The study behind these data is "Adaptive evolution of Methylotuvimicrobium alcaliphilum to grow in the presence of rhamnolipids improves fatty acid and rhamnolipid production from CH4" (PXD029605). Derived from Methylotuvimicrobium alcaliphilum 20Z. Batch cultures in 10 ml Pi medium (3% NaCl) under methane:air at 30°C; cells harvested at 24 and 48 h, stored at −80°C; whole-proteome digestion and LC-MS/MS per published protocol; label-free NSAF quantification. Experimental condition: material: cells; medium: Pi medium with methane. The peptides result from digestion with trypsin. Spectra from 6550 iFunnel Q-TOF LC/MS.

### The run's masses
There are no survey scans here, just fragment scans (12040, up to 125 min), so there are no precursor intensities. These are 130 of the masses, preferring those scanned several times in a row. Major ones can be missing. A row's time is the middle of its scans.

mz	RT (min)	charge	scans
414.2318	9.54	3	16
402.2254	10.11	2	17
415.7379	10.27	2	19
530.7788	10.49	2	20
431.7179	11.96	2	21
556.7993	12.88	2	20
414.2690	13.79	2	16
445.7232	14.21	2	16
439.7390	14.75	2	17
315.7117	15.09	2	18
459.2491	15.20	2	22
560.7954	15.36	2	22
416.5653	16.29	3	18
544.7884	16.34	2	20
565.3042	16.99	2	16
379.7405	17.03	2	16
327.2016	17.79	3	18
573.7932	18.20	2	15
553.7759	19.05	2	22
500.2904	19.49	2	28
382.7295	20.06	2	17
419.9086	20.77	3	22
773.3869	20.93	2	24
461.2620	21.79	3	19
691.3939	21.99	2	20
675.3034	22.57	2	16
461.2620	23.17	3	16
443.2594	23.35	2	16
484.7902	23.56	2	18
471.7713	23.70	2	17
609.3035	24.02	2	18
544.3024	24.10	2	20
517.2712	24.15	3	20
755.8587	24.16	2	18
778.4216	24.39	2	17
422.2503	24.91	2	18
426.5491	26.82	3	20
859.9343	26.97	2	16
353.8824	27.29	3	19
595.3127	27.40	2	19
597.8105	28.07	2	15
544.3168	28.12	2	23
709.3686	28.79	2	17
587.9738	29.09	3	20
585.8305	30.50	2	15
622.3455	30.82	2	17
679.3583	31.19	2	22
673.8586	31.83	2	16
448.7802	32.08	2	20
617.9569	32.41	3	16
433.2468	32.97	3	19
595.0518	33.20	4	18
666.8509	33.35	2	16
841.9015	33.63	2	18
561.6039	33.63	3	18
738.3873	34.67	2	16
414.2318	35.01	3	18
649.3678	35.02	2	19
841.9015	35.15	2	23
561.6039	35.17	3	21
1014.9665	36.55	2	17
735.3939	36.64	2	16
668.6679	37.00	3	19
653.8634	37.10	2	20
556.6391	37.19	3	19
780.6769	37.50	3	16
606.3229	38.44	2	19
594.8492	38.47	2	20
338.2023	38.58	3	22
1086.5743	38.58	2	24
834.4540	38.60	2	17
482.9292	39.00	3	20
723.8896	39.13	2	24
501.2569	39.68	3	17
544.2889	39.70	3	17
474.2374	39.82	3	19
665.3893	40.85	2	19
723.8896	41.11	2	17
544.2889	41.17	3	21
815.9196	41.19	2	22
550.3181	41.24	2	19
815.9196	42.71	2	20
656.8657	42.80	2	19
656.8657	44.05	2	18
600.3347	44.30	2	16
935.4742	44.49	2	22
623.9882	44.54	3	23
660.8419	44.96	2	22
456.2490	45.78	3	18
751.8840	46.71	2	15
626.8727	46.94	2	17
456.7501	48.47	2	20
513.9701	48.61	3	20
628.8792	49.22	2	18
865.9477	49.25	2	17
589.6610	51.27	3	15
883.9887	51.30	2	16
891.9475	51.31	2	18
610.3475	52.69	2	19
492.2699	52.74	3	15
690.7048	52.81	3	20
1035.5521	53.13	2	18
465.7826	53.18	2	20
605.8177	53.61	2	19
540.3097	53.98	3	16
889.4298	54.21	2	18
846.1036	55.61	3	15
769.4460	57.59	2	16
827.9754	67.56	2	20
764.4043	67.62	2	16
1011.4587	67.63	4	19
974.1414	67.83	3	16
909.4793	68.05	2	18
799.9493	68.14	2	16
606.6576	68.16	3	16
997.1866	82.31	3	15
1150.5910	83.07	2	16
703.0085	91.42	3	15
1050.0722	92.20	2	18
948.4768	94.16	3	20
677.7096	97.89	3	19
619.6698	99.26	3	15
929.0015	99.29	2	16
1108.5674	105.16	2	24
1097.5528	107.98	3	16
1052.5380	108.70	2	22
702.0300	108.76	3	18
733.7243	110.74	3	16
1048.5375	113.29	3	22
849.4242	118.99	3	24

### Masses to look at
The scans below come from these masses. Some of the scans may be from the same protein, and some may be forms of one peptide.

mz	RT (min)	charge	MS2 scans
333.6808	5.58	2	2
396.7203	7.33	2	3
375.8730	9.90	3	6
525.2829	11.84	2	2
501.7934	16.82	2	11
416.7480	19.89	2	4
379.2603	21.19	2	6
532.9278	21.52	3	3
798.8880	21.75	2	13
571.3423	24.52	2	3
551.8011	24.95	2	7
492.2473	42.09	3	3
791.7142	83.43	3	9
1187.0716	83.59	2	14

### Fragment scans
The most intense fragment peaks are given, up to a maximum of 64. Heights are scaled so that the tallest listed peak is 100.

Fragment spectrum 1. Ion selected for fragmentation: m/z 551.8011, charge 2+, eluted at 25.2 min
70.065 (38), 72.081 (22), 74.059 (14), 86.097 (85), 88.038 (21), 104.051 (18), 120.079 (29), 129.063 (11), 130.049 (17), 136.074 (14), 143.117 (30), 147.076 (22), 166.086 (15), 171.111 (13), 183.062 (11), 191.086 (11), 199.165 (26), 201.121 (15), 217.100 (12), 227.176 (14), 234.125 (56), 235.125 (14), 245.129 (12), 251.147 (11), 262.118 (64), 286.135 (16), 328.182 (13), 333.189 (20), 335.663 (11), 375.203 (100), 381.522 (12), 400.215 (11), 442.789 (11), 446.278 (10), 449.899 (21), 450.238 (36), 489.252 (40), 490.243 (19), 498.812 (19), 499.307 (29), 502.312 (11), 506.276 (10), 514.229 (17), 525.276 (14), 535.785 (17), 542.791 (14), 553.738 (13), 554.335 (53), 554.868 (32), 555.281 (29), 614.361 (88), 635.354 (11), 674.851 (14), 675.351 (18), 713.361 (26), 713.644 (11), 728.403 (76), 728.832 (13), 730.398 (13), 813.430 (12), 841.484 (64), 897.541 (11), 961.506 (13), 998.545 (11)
Call: NFLNPALTGR
How sure: very strong
Ions assigned: b3+ at 375.203, y6+ at 614.361, immonium L/I at 86.097, y7+ at 728.403, y8+ at 841.484, b2+ at 262.118, a2+ at 234.125, b4+ at 489.252, immonium P at 70.065, immonium F at 120.079, y3+ at 333.189, immonium T at 74.059, p-H2O++ at 542.791, y4+ at 446.278

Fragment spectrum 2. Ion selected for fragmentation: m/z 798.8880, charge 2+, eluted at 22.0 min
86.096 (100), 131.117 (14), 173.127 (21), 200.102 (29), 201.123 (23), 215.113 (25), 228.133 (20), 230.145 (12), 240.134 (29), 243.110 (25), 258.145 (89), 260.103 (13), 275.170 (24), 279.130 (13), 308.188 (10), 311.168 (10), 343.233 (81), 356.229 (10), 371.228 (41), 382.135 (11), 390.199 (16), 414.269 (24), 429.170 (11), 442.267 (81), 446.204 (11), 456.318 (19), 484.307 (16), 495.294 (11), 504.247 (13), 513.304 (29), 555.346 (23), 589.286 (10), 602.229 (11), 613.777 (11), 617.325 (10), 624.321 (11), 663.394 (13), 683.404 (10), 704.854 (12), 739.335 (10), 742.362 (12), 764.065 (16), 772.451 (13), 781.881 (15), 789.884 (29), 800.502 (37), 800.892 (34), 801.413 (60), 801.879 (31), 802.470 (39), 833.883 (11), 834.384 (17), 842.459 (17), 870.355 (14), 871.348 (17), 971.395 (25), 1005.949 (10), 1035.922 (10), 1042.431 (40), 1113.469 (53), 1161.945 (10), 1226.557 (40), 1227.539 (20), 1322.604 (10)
Call: ISGILAATDDSYDQK
How sure: very strong
Ions assigned: immonium L/I at 86.096, b3+ at 258.145, a4+ at 343.233, y10+ at 1113.469, b4+ at 371.228, y9+ at 1042.431, y11+ at 1226.557, b3-H2O+ at 240.134, p-H2O++ at 789.884, y8+ at 971.395, y2+ at 275.170, b2+ at 201.123, b6+ at 555.346, a2+ at 173.127, a5+ at 456.318, b9+ at 842.459, b5+ at 484.307, y3+ at 390.199, y7+ at 870.355, y11++ at 613.777, b13+ at 1322.604

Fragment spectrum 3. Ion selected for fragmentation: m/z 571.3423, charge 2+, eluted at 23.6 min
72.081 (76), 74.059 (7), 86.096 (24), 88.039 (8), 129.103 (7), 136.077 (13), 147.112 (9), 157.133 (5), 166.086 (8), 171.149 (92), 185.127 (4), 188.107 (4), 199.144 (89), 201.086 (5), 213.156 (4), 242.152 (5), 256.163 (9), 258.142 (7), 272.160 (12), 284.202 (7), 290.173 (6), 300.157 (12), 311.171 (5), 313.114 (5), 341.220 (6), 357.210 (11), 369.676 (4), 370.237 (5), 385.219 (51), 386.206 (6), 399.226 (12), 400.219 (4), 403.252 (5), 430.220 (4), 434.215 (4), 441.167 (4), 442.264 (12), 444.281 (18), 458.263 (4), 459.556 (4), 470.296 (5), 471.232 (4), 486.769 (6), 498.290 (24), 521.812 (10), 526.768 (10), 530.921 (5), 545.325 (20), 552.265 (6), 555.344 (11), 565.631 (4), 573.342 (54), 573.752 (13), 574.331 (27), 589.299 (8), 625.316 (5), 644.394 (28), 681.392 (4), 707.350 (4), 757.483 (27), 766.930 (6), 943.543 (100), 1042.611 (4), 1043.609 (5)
Call: VVGEIVTPSIK
How sure: very strong
Ions assigned: y9+ at 943.543, a2+ at 171.149, b2+ at 199.144, immonium V at 72.081, y6+ at 644.394, y7+ at 757.483, b5+ at 498.290, immonium L/I at 86.096, y5+ at 545.325, y4+ at 444.281, GEI internal at 300.157, VGEI internal at 399.226, y10++ at 521.812, b3+ at 256.163, y1+ at 147.112, y1-H2O+ at 129.103, immonium T at 74.059, y10+ isotope at 1043.609, y7-H2O++ at 370.237, a5+ at 470.296, y10+ at 1042.611

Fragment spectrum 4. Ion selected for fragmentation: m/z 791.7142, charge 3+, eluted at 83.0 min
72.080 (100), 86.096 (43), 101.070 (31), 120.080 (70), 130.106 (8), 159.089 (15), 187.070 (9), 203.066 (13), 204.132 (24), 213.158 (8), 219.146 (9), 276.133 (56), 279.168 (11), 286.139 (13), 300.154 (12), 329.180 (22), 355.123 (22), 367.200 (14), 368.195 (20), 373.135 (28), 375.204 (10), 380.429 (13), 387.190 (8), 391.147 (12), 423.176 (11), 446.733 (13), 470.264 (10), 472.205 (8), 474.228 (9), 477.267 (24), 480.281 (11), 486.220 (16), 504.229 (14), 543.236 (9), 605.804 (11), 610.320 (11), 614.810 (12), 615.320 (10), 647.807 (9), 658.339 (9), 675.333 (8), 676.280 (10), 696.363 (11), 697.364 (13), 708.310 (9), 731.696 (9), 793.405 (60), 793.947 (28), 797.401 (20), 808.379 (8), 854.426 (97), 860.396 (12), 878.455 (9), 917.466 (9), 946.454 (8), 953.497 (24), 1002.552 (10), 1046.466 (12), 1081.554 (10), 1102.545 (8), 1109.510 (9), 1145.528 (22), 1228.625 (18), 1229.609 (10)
Call: SDSTIGDLADAVFQVGTSELYGK
How sure: very strong
Ions assigned: immonium V at 72.080, y8+ at 854.426, immonium F at 120.080, FQ internal at 276.133, immonium L/I at 86.096, immonium Q at 101.070, b4-H2O+ at 373.135, y2+ at 204.132, y9+ at 953.497, b12+ at 1145.528, y7+ at 797.401, y11+ at 1228.625, b5-H2O+ at 486.220, y3+ at 367.200, b5+ at 504.229, IGD internal at 286.139, b2+ at 203.066, y11++ at 614.810, b11+ at 1046.466, b4+ at 391.147, DLA internal at 300.154, b9+ at 860.396, y6+ at 696.363, y11-H2O++ at 605.804, y4+ at 480.281, y10+ at 1081.554, b7+ at 676.280, VFQ internal at 375.204, b6-H2O+ at 543.236, AD internal at 187.070, TIGD internal at 387.190

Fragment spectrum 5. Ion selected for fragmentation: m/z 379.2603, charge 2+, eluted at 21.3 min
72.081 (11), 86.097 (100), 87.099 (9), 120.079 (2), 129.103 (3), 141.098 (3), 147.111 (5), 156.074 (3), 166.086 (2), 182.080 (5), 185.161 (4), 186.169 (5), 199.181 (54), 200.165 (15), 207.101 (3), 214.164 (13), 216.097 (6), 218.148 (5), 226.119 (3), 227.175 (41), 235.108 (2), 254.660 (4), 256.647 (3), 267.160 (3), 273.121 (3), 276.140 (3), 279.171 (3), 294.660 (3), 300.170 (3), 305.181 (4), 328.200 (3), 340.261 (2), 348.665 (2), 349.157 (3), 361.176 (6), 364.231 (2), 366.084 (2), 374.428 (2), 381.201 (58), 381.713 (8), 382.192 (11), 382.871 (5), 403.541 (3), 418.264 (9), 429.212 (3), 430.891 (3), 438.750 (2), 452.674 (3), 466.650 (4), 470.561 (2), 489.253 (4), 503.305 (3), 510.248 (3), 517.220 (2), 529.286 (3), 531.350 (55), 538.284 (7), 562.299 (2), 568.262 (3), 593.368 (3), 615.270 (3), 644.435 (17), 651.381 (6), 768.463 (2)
Call: ILLISAK
How sure: very strong
Ions assigned: immonium L/I at 86.097, y5+ at 531.350, a2+ at 199.181, b2+ at 227.175, y6+ at 644.435, immonium L/I isotope at 87.099, y4+ at 418.264, y2+ at 218.148, y1+ at 147.111, y3+ at 305.181, y1-H2O+ at 129.103, b3+ at 340.261

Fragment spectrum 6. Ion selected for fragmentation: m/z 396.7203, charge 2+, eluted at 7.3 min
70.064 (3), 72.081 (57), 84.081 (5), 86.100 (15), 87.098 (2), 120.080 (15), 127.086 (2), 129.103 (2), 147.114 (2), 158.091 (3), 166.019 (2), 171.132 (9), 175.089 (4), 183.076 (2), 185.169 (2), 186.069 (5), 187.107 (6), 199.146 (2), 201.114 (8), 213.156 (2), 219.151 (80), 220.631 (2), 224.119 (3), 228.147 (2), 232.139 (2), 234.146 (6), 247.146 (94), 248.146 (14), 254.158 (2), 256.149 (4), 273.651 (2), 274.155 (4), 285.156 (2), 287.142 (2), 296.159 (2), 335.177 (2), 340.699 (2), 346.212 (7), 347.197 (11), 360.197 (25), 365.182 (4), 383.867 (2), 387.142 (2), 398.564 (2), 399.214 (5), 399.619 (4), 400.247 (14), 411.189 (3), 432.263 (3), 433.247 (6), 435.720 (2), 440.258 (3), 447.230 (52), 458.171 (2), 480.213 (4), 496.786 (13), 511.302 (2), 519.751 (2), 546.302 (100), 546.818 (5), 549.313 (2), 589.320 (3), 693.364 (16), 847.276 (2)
Call: VFVSGAGR
How sure: very strong
Ions assigned: y6+ at 546.302, b2+ at 247.146, a2+ at 219.151, immonium V at 72.081, y5+ at 447.230, y4+ at 360.197, y7+ at 693.364, immonium F at 120.080, b3+ at 346.212, b4+ at 433.247, VS internal at 187.107, y1-NH3+ at 158.091, y5++ at 224.119, y6++ at 273.651, y2+ at 232.139

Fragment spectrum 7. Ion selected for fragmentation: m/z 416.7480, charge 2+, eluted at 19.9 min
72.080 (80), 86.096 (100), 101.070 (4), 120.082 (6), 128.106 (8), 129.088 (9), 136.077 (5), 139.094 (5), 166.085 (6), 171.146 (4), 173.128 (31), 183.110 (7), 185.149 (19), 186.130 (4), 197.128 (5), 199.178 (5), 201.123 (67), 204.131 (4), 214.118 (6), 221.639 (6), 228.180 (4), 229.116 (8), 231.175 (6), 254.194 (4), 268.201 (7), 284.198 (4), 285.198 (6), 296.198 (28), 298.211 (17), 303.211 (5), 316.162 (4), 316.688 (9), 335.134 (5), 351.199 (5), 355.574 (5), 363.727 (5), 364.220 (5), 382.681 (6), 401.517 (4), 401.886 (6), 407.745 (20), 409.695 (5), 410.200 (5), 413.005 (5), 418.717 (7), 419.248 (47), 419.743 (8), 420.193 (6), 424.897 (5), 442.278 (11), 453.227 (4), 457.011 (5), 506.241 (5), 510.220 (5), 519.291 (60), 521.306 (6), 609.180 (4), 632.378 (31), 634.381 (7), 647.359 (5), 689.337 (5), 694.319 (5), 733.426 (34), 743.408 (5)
Call: VTIPAGFK
How sure: strong
Ions assigned: immonium L/I at 86.096, immonium V at 72.080, b2+ at 201.123, y5+ at 519.291, y7+ at 733.426, y6+ at 632.378, a2+ at 173.128, b3-H2O+ at 296.198, p-H2O++ at 407.745, y6++ at 316.688, b2-H2O+ at 183.110, immonium F at 120.082, b6-H2O+ at 521.306, y3+ at 351.199

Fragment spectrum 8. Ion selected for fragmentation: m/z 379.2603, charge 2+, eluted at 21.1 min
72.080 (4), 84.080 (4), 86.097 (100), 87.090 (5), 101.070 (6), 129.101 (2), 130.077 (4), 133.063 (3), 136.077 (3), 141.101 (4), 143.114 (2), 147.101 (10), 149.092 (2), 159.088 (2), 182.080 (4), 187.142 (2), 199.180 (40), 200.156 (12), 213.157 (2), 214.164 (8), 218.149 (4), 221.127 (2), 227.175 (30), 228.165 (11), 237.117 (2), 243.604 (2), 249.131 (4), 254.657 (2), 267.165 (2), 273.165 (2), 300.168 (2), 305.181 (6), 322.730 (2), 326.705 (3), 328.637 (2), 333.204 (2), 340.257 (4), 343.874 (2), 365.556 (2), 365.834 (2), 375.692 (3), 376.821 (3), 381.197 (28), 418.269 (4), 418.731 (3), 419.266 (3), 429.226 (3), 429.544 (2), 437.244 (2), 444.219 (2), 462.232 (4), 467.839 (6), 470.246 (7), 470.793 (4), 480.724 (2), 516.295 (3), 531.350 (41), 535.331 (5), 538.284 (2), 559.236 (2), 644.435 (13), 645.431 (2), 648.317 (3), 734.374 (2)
Same precursor as scan 5 and at about the same time. Shared peaks include that scan's b2+, b3+, y2+, y3+, y4+, y5+ and y6+.
Call: ILLISAK
How sure: strong
Ions assigned: immonium L/I at 86.097, y5+ at 531.350, a2+ at 199.180, b2+ at 227.175, y6+ at 644.435, y3+ at 305.181, y4+ at 418.269, b3+ at 340.257, immonium K-NH3 at 84.080, y2+ at 218.149, y1-H2O+ at 129.101

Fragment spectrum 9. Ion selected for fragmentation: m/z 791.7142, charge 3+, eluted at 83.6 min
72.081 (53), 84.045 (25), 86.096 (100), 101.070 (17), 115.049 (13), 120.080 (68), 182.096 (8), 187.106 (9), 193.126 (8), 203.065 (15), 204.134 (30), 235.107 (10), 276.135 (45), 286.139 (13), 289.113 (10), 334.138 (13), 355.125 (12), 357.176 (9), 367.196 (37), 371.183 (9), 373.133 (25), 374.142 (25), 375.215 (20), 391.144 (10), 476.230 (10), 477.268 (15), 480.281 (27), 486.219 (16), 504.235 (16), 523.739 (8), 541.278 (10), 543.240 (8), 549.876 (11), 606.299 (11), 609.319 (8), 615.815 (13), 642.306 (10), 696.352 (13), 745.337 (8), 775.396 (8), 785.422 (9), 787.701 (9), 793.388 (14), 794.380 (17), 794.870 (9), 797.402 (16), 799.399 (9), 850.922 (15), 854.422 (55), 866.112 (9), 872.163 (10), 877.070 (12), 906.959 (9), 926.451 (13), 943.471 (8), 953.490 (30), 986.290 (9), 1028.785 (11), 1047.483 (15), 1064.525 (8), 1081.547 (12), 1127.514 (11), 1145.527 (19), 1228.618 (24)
Same precursor as scan 4. The peaks in common include scan 4's y3+, y4+, y6+, y7+, y8+, y9+, y10+ and y11+.
Call: SDSTIGDLADAVFQVGTSELYGK
How sure: very strong
Ions assigned: immonium L/I at 86.096, immonium F at 120.080, y8+ at 854.422, immonium V at 72.081, FQ internal at 276.135, y3+ at 367.196, y9+ at 953.490, y2+ at 204.134, y4+ at 480.281, b4-H2O+ at 373.133, immonium E-H2O at 84.045, y11+ at 1228.618, b12+ at 1145.527, immonium Q at 101.070, b5-H2O+ at 486.219, y7+ at 797.402, b2+ at 203.065, IGD internal at 286.139, y6+ at 696.352, y18-H2O++ at 926.451, y10+ at 1081.547, y11-NH3++ at 606.299, b12-H2O+ at 1127.514, y10++ at 541.278, b4+ at 391.144, GDLA internal at 357.176, y17++ at 906.959, y2-NH3+ at 187.106, y5+ at 609.319, y10-NH3+ at 1064.525, b6-H2O+ at 543.240

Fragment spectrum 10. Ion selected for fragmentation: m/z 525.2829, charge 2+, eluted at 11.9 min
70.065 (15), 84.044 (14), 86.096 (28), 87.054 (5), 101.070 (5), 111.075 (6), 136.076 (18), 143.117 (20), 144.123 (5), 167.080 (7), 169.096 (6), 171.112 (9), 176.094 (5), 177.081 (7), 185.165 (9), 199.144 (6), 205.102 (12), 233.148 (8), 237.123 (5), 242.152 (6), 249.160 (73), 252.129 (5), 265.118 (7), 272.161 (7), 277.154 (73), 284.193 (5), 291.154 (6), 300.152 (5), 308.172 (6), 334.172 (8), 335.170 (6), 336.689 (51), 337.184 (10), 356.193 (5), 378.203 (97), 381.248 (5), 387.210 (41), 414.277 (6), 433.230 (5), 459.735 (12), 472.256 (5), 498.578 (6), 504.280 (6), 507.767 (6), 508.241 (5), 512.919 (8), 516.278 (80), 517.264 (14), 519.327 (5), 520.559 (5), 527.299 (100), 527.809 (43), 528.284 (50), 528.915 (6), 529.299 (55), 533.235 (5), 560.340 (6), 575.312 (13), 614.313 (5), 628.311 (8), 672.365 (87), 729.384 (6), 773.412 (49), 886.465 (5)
Call: LYTPAEVTR
How sure: strong
Ions assigned: b3+ at 378.203, y6+ at 672.365, p-H2O++ at 516.278, b2+ at 277.154, a2+ at 249.160, y6++ at 336.689, b5-H2O+ at 528.284, y7+ at 773.412, y7++ at 387.210, immonium L/I at 86.096, immonium Y at 136.076, immonium P at 70.065, immonium E-H2O at 84.044, y5+ at 575.312, y8-H2O++ at 459.735, YT internal at 265.118, PA internal at 169.096, y4+ at 504.280, YT-CO internal at 237.123, AEV internal at 300.152

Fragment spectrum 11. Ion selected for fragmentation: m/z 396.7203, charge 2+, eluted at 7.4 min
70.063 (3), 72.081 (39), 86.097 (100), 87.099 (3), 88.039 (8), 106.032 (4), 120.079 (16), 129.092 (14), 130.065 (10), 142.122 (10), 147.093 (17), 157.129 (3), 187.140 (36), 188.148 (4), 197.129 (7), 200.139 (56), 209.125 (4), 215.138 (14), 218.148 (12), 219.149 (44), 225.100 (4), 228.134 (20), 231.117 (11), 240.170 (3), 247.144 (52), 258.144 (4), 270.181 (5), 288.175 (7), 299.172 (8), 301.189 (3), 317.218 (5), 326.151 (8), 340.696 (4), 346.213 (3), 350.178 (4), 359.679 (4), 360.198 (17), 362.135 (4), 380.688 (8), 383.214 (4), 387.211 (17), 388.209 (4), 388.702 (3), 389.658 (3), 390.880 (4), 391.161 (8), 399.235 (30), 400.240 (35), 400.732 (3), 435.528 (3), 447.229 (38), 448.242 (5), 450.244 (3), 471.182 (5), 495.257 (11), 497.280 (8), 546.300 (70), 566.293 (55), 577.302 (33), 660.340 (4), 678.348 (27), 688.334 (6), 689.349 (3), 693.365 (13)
The same precursor as scan 6 and at about the same time. The peaks in common include scan 6's b2+, b3+, y4+, y5+, y6+ and y7+.
Call: VFVSGAGR
How sure: very strong
Ions assigned: y6+ at 546.300, b2+ at 247.144, a2+ at 219.149, immonium V at 72.081, y5+ at 447.229, y4+ at 360.198, immonium F at 120.079, y7+ at 693.365, p-NH3++ at 388.209, b3+ at 346.213

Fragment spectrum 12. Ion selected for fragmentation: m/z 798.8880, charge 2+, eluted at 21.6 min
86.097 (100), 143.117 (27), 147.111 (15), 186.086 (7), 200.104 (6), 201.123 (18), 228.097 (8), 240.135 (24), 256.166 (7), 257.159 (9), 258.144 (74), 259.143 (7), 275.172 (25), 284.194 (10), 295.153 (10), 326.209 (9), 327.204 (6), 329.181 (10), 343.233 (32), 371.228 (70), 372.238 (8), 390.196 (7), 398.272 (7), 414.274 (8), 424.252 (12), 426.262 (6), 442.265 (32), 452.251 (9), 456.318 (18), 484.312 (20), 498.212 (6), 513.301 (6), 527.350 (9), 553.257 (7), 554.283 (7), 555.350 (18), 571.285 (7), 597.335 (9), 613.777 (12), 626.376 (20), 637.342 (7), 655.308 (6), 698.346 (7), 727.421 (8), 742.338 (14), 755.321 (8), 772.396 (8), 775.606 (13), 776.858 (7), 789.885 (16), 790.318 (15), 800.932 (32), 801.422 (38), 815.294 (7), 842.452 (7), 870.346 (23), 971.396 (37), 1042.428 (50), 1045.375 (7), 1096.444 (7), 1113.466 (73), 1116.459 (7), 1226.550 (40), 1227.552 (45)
Same precursor as scan 2 and at about the same time. Shared peaks include scan 2's y2+, y3+, y7+, y8+, y9+, y10+, y11+ and y11++.
Call: ISGILAATDDSYDQK
How sure: very strong
Ions assigned: immonium L/I at 86.097, b3+ at 258.144, y10+ at 1113.466, b4+ at 371.228, y9+ at 1042.428, y11+ isotope at 1227.552, y11+ at 1226.550, y8+ at 971.396, a4+ at 343.233, y2+ at 275.172, b3-H2O+ at 240.135, y7+ at 870.346, b7+ at 626.376, b5+ at 484.312, b6+ at 555.350, a5+ at 456.318, b2+ at 201.123, p-H2O++ at 789.885, y1+ at 147.111, y14++ at 742.338, y11++ at 613.777, GIL internal at 284.194, y2-H2O+ at 257.159, a6+ at 527.350, y6+ at 755.321, b8+ at 727.421, y10-NH3+ at 1096.444, y4+ at 553.257, b9+ at 842.452, LAA internal at 256.166, y3+ at 390.196

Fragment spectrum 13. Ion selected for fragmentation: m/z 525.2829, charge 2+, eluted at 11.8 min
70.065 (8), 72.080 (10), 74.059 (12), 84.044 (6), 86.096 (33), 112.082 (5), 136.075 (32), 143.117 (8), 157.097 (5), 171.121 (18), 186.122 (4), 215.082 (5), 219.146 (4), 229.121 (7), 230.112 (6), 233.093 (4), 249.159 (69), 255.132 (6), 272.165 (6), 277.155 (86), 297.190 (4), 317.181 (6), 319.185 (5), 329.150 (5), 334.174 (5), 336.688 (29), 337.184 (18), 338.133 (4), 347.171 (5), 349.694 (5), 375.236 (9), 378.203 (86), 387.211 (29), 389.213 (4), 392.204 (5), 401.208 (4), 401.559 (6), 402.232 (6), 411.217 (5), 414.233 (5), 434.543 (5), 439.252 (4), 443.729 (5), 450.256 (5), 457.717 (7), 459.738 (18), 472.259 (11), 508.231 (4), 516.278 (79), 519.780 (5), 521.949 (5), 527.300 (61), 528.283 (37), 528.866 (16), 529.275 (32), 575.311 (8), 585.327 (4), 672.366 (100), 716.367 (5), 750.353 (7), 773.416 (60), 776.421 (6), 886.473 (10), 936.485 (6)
The same precursor as scan 10 and at about the same time. Shared peaks include scan 10's b2+, b3+, y5+, y6+, y6++, y7+ and y7++.
Call: LYTPAEVTR
How sure: strong
Ions assigned: y6+ at 672.366, b3+ at 378.203, b2+ at 277.155, p-H2O++ at 516.278, a2+ at 249.159, y7+ at 773.416, b5-H2O+ at 528.283, immonium L/I at 86.096, immonium Y at 136.075, y7++ at 387.211, y6++ at 336.688, y8-H2O++ at 459.738, immonium T at 74.059, immonium V at 72.080, y3+ at 375.236, immonium P at 70.065, y5+ at 575.311, EV internal at 229.121, y8+ at 936.485, immonium E-H2O at 84.044

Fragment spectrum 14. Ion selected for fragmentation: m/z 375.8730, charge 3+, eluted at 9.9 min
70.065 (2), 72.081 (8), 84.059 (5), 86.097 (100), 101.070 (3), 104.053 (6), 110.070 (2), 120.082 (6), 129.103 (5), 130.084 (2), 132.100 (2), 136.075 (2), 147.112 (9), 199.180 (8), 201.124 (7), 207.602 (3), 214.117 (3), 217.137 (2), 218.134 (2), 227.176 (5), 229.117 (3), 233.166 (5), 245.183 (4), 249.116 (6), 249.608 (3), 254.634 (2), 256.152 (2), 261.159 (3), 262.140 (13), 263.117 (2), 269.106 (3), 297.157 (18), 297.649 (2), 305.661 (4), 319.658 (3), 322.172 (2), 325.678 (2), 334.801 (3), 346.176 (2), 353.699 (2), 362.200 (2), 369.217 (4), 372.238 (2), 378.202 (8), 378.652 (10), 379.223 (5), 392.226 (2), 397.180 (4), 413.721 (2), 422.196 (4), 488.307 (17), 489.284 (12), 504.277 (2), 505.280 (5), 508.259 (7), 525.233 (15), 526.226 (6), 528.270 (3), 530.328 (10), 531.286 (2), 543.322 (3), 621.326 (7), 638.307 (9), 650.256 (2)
Call: MHQQLIIDK
How sure: very strong
Ions assigned: immonium L/I at 86.097, y4+ at 488.307, y2+ at 262.140, b5+ at 638.307, y1+ at 147.112, LI-CO internal at 199.180, ID-CO internal at 201.124, immonium M at 104.053, LI internal at 227.176, y1-H2O+ at 129.103, ID internal at 229.117, immonium Q at 101.070, b5++ at 319.658, b2+ at 269.106, b4++ at 263.117, y1-NH3+ at 130.084, immonium H at 110.070

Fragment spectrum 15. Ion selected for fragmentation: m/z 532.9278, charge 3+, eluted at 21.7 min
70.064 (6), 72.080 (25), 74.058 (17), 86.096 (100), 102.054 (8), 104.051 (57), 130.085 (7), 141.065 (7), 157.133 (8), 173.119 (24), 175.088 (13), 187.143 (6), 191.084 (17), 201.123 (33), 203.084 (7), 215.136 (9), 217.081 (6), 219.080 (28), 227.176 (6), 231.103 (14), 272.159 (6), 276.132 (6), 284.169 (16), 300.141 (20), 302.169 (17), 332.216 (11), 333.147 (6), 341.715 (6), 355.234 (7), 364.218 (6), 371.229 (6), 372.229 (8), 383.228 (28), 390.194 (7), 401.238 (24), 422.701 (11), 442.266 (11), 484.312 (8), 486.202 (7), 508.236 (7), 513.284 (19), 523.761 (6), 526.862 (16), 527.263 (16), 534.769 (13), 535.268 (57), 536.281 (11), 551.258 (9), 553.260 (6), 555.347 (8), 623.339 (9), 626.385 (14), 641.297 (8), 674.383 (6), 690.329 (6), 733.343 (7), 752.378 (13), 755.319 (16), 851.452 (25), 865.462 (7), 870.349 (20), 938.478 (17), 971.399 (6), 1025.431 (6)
The same neutral mass as scan 2, in a different charge state and at about the same time. Shared peaks include that scan's b2+, b4+, b5+, b6+, y3+, y7+ and y8+.
Call: ISGILAATDDSYDQK
How sure: very strong
Ions assigned: immonium L/I at 86.096, b2+ at 201.123, y7+ at 870.349, y6+ at 755.319, b7+ at 626.385, b6+ at 555.347, b5+ at 484.312, y3+ at 390.194, GILA internal at 355.234, y14-H2O++ at 733.343, y8++ at 486.202, y1-NH3+ at 130.085, y13-NH3++ at 690.329, y8+ at 971.399, y4+ at 553.260, b4+ at 371.229

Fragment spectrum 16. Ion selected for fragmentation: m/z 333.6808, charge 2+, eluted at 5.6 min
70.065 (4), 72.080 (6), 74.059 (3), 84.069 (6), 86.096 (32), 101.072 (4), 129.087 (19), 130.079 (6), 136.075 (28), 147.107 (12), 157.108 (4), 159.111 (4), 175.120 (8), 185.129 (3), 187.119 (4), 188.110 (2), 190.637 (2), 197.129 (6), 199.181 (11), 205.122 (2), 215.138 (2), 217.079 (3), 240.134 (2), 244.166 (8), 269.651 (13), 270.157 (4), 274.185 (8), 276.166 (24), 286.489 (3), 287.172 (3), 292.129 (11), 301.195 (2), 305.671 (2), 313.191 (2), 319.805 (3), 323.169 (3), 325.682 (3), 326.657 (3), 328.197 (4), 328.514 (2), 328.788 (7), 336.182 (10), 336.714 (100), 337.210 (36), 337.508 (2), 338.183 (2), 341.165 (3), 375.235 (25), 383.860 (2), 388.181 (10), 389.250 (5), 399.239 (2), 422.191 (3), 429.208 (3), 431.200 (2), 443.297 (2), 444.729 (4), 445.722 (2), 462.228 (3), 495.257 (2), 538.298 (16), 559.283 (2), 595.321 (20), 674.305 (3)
Call: no peptide assigned

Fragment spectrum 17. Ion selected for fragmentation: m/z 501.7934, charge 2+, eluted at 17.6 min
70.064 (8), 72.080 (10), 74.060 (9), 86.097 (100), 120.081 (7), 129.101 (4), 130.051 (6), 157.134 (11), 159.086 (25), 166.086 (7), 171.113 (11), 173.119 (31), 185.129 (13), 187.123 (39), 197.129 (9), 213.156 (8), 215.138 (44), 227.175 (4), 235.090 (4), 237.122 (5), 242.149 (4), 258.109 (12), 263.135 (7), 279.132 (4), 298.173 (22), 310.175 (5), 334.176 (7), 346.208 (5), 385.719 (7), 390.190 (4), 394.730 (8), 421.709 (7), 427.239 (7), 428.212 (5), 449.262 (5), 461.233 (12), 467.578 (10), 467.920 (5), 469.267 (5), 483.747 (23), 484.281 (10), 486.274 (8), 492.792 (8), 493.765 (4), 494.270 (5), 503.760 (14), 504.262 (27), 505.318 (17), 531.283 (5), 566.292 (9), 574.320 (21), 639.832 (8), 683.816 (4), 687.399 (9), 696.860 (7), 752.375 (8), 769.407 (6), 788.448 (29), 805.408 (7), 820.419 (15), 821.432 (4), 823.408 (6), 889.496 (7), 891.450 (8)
Call: LTTLLDQAK
How sure: very strong
Ions assigned: immonium L/I at 86.097, b2+ at 215.138, y7+ at 788.448, b3-H2O+ at 298.173, y5+ at 574.320, y4+ at 461.233, immonium T at 74.060, y6+ at 687.399, b2-H2O+ at 197.129, p-H2O++ at 492.792, y7++ at 394.730, y7-H2O++ at 385.719, y8+ at 889.496, y3+ at 346.208, LDQA internal at 428.212, y1-H2O+ at 129.101

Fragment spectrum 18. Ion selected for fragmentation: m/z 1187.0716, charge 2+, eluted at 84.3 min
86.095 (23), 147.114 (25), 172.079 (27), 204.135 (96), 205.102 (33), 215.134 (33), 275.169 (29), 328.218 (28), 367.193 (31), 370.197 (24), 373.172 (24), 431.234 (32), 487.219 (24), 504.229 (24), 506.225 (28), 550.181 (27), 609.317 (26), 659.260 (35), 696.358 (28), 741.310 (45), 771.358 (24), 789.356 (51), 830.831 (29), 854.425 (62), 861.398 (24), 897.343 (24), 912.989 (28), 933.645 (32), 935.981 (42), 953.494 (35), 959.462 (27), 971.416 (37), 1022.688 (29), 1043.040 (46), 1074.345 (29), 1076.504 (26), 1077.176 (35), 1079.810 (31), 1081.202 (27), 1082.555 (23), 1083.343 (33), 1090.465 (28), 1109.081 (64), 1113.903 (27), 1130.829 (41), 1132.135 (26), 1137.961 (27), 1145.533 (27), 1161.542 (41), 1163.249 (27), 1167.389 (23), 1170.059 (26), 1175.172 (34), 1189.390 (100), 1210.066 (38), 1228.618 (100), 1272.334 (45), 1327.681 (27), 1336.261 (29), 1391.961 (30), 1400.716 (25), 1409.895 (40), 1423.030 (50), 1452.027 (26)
The same neutral mass as scan 4, at another charge. Shared peaks include that scan's b5+, b12+, y2+, y3+, y6+, y8+, y9+ and y11+.
Call: SDSTIGDLADAVFQVGTSELYGK
How sure: very strong
Ions assigned: y11+ at 1228.618, y2+ at 204.135, y8+ at 854.425, b8+ at 789.356, y9+ at 953.494, y3+ at 367.193, y6+ at 696.358, y12+ at 1327.681, b12+ at 1145.533, y5+ at 609.317, y1+ at 147.114, b5+ at 504.229, b8-H2O+ at 771.358, immonium L/I at 86.095

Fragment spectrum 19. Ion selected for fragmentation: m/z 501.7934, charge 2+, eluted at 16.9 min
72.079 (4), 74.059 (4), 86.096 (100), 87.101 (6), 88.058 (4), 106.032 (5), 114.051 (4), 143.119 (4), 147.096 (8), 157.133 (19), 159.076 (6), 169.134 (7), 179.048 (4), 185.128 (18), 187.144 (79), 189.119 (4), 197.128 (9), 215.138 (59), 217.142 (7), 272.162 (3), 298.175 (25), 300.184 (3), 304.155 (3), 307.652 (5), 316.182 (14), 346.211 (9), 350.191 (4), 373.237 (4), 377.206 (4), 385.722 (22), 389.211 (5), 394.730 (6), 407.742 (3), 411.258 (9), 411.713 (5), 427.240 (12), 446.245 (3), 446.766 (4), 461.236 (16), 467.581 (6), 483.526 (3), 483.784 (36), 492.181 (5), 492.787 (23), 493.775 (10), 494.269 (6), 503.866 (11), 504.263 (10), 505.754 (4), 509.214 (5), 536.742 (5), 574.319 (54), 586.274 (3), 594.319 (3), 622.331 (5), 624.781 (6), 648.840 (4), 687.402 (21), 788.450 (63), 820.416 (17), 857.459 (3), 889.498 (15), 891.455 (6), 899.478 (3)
Same precursor as scan 17. Recurring here: that scan's b2+, y3+, y4+, y5+, y6+, y7+, y7++ and y8+.
Call: LTTLLDQAK
How sure: very strong
Ions assigned: immonium L/I at 86.096, a2+ at 187.144, y7+ at 788.450, b2+ at 215.138, y5+ at 574.319, b3-H2O+ at 298.175, p-H2O++ at 492.787, y7-H2O++ at 385.722, y6+ at 687.402, y4+ at 461.236, y8+ at 889.498, b3+ at 316.182, y3+ at 346.211, b2-H2O+ at 197.128, b4-H2O+ at 411.258, y7++ at 394.730, immonium T at 74.059

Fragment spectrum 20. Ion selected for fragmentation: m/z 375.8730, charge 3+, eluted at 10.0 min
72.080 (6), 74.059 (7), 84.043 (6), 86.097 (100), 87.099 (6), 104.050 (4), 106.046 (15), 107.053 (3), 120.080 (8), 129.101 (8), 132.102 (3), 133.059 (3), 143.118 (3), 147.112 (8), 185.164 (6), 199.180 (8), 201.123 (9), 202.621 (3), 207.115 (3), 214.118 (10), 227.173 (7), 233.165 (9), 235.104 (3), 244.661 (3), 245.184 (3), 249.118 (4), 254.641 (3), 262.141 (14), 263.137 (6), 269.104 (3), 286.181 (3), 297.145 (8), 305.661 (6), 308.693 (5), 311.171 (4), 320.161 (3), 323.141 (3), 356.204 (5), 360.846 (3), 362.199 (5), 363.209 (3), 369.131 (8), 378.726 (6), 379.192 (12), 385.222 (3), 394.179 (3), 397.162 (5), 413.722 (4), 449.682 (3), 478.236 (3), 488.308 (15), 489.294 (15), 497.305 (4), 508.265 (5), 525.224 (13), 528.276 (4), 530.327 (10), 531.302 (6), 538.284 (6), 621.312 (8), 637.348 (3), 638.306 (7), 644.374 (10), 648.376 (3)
Same precursor as scan 14 and at about the same time. The peaks in common include scan 14's b2+, b5+, y1+, y2+ and y4+.
Call: MHQQLIIDK
How sure: very strong
Ions assigned: immonium L/I at 86.097, y4+ at 488.308, y2+ at 262.141, b4+ at 525.224, y1+ at 147.112, y1-H2O+ at 129.101, y1++ at 74.059, b5+ at 638.306, immonium Q-NH3 at 84.043, immonium L/I isotope at 87.099, b3+ at 397.162, immonium M at 104.050, HQQ internal at 394.179, b2+ at 269.104, y4++ at 244.661

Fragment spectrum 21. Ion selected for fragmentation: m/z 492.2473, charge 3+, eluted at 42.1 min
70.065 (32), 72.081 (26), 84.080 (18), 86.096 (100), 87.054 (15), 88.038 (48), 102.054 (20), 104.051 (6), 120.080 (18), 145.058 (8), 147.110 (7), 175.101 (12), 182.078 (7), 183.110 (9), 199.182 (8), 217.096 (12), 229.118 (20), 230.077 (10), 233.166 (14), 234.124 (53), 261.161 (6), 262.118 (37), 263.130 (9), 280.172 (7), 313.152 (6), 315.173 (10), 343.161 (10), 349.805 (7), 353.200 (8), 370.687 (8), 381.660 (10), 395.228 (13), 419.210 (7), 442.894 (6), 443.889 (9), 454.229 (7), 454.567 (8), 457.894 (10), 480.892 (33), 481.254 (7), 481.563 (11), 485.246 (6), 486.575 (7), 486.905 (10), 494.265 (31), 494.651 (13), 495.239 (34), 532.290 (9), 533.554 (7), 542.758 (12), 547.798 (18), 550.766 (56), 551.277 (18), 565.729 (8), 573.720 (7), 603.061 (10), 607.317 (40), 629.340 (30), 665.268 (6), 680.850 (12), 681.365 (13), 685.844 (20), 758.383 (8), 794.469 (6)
Call: NFLDNIEPHFTK
How sure: very strong
Ions assigned: immonium L/I at 86.096, y9++ at 550.766, a2+ at 234.124, immonium D at 88.038, y10++ at 607.317, b2+ at 262.118, immonium P at 70.065, y5+ at 629.340, LD internal at 229.118, immonium E at 102.054, immonium F at 120.080, immonium K-NH3 at 84.080, a1+ at 87.054, FL-CO internal at 233.166, y3+ at 395.228, y11++ at 680.850, DN internal at 230.077, p-NH3+++ isotope at 486.905, LDN internal at 343.161, y5++ at 315.173, y4+ at 532.290, y6-H2O++ at 370.687, y6+ at 758.383, p-NH3+++ at 486.575, NIEP internal at 454.229, y1+ at 147.110, FL internal at 261.161

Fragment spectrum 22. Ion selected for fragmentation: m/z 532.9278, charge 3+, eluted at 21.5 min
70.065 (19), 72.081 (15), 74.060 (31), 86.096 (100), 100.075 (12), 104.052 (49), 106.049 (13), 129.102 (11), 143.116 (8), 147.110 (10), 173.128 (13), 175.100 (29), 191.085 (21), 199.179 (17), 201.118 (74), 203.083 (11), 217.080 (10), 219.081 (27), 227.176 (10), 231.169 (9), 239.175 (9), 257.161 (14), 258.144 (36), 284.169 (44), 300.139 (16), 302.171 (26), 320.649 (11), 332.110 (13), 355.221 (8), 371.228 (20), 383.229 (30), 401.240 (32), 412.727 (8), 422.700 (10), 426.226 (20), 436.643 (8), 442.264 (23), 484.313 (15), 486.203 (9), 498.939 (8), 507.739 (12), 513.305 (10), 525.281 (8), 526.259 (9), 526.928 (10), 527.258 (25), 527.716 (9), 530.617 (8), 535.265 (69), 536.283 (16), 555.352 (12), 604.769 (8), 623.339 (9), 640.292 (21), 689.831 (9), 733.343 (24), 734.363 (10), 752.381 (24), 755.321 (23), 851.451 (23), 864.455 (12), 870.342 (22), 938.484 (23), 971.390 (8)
The same precursor as scan 15 and at about the same time. Shared peaks include that scan's b4+, b5+, b6+, y6+, y7+, y8+ and y8++.
Call: ISGILAATDDSYDQK
How sure: very strong
Ions assigned: immonium L/I at 86.096, b3+ at 258.144, y1++ at 74.060, p-NH3+++ at 527.258, y14-H2O++ at 733.343, y6+ at 755.321, y7+ at 870.342, y5+ at 640.292, b4+ at 371.228, b5+ at 484.313, y2-H2O+ at 257.161, a2+ at 173.128, TDD internal at 332.110, b6+ at 555.352, y1-H2O+ at 129.102, y5++ at 320.649, y1+ at 147.110, p-H2O+++ at 526.928, y8++ at 486.203, y13-H2O++ at 689.831, y8+ at 971.390, y11-H2O++ at 604.769

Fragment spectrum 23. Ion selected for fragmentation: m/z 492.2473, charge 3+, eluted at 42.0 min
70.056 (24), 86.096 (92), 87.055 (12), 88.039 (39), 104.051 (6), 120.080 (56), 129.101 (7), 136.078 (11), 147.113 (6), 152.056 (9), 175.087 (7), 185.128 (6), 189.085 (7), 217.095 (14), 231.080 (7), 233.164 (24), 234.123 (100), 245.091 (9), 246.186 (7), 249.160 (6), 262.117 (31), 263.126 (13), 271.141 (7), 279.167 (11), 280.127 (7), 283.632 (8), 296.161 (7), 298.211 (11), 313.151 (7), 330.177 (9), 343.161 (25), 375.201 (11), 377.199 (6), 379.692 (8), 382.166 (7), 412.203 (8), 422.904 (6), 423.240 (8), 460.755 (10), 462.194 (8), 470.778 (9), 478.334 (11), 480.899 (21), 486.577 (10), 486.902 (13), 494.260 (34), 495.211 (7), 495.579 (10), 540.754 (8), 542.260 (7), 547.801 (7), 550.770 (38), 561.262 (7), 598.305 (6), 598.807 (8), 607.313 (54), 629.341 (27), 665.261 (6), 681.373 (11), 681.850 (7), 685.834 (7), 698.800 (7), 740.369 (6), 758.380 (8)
The same precursor as scan 21 and at about the same time. The peaks in common include that scan's b2+, y1+, y5+, y6+, y9++ and y10++.
Call: NFLDNIEPHFTK
How sure: very strong
Ions assigned: a2+ at 234.123, immonium L/I at 86.096, immonium F at 120.080, y10++ at 607.313, immonium D at 88.039, y9++ at 550.770, b2+ at 262.117, y5+ at 629.341, LDN internal at 343.161, a1+ at 87.055, b3+ at 375.201, p-NH3+++ at 486.577, b2-NH3+ at 245.091, y6+ at 758.380, y10-NH3++ at 598.807, y6++ at 379.692, b9++ at 540.754, y9-NH3++ at 542.260, y1-H2O+ at 129.101, y6-H2O+ at 740.369, y1+ at 147.113, y10-H2O++ at 598.305

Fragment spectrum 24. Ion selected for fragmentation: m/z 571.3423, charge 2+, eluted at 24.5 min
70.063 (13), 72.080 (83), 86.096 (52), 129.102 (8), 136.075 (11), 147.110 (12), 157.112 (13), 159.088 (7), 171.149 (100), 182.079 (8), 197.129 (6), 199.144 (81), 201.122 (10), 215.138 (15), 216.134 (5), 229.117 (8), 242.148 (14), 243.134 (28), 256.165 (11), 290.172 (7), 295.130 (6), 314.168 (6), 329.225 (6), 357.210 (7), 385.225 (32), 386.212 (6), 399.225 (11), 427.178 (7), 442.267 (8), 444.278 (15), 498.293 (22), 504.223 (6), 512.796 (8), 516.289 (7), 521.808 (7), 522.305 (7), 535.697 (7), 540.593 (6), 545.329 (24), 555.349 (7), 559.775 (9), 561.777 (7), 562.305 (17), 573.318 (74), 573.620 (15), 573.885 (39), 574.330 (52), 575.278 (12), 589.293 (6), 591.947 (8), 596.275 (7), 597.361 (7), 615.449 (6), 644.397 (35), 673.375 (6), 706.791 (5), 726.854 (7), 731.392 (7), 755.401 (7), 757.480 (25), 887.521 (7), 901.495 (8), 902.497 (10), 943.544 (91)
The same precursor as scan 3. The peaks in common include that scan's b5+, y1+, y4+, y5+, y6+, y7+, y9+ and y10++.
Call: VVGEIVTPSIK
How sure: very strong
Ions assigned: a2+ at 171.149, y9+ at 943.544, immonium V at 72.080, b2+ at 199.144, immonium L/I at 86.096, y6+ at 644.397, EI internal at 243.134, y7+ at 757.480, y5+ at 545.329, b5+ at 498.293, EI-CO internal at 215.138, y4+ at 444.278, immonium P at 70.063, y1+ at 147.110, VGEI internal at 399.225, b3+ at 256.165, VT internal at 201.122, y1-H2O+ at 129.102, y10++ isotope at 522.305, b6+ at 597.361, y10++ at 521.808

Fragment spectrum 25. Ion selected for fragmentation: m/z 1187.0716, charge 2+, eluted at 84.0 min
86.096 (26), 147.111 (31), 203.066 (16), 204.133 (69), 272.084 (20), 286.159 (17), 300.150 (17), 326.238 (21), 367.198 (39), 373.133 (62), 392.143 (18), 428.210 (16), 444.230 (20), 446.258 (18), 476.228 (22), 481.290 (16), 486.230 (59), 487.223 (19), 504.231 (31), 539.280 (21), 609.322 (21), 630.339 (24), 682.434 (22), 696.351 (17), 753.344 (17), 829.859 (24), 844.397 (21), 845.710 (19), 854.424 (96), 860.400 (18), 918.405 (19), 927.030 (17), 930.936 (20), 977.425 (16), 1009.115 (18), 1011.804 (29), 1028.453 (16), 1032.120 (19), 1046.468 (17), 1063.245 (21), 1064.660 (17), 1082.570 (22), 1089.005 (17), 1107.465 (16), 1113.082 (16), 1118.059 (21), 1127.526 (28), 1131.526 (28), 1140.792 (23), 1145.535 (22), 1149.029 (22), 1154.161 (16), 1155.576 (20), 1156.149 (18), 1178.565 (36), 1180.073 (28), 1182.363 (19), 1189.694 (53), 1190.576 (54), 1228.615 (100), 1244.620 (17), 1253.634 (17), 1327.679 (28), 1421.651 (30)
The same precursor as scan 18 and at about the same time. The peaks in common include that scan's y1+, y2+, y3+, y5+, y6+, y8+, y11+ and y12+.
Call: SDSTIGDLADAVFQVGTSELYGK
How sure: very strong
Ions assigned: y11+ at 1228.615, y8+ at 854.424, y2+ at 204.133, b4-H2O+ at 373.133, y3+ at 367.198, p-NH3++ at 1178.565, b5+ at 504.231, y1+ at 147.111, y12+ at 1327.679, b12-H2O+ at 1127.526, immonium L/I at 86.096, b12+ at 1145.535, y5+ at 609.322, b3-H2O+ at 272.084, b9+ at 860.400, b11+ at 1046.468, y6+ at 696.351, b2+ at 203.066, b11-H2O+ at 1028.453

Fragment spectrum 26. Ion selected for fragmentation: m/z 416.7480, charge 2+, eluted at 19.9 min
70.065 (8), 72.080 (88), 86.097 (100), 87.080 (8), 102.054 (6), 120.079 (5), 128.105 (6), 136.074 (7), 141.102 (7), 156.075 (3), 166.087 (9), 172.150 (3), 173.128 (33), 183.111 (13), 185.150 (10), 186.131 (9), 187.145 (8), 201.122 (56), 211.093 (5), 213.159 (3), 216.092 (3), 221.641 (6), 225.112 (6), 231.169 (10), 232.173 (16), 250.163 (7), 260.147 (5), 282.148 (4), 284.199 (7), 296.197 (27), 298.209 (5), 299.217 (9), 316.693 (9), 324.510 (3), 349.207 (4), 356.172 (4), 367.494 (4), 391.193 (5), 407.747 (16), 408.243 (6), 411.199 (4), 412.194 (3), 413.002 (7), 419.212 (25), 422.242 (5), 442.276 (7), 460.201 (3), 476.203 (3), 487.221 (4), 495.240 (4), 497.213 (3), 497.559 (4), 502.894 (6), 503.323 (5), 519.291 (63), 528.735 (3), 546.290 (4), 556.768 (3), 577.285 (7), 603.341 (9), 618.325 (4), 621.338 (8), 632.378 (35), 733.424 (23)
Same precursor as scan 7 and at about the same time. Shared peaks include scan 7's b2+, y5+, y6+, y6++ and y7+.
Call: VTIPAGFK
How sure: strong
Ions assigned: immonium L/I at 86.097, immonium V at 72.080, y5+ at 519.291, b2+ at 201.122, y6+ at 632.378, a2+ at 173.128, b3-H2O+ at 296.197, y7+ at 733.424, p-H2O++ at 407.747, b2-H2O+ at 183.111, y6++ at 316.693, immonium P at 70.065, p-NH3++ at 408.243, immonium F at 120.079, y4+ at 422.242, y5++ at 260.147

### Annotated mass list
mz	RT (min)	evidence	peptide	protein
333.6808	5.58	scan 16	no label	-
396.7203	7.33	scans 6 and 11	VFVSGAGR	hpi1
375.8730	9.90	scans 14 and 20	MHQQLIIDK	hpi1
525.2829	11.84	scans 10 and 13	LYTPAEVTR	nqrB
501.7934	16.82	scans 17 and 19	LTTLLDQAK	hpi1
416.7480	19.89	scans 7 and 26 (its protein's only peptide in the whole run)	VTIPAGFK	Cupin 2 conserved barrel domain protein (G4SZ74) (rests on one peptide)
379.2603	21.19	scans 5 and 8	ILLISAK	hpi1
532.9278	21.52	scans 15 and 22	ISGILAATDDSYDQK	hpi1
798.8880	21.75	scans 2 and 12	ISGILAATDDSYDQK	hpi1
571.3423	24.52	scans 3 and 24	VVGEIVTPSIK	hpi1
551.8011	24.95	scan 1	NFLNPALTGR	nqrB
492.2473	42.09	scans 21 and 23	NFLDNIEPHFTK	nqrB
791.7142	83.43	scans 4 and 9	SDSTIGDLADAVFQVGTSELYGK	hpi1
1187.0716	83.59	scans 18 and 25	SDSTIGDLADAVFQVGTSELYGK	hpi1

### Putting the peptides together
- Scans 1, 10, 13, 21 and 23: 3 peptides of Na(+)-translocating NADH-quinone reductase subunit B (nqrB, G4STG2). These scans cover residues 5-16, 34-42 and 191-200 of its 400 residues.
- Scans 2, 3, 4, 5, 6, 8, 9, 11, 12, 14, 15, 17, 18, 19, 20, 22, 24 and 25: 7 peptides of 3-hexulose-6-phosphate isomerase (hpi1, G4T0K4). These scans cover residues 1-33, 35-42, 63-73 and 104-133 of its 177 residues.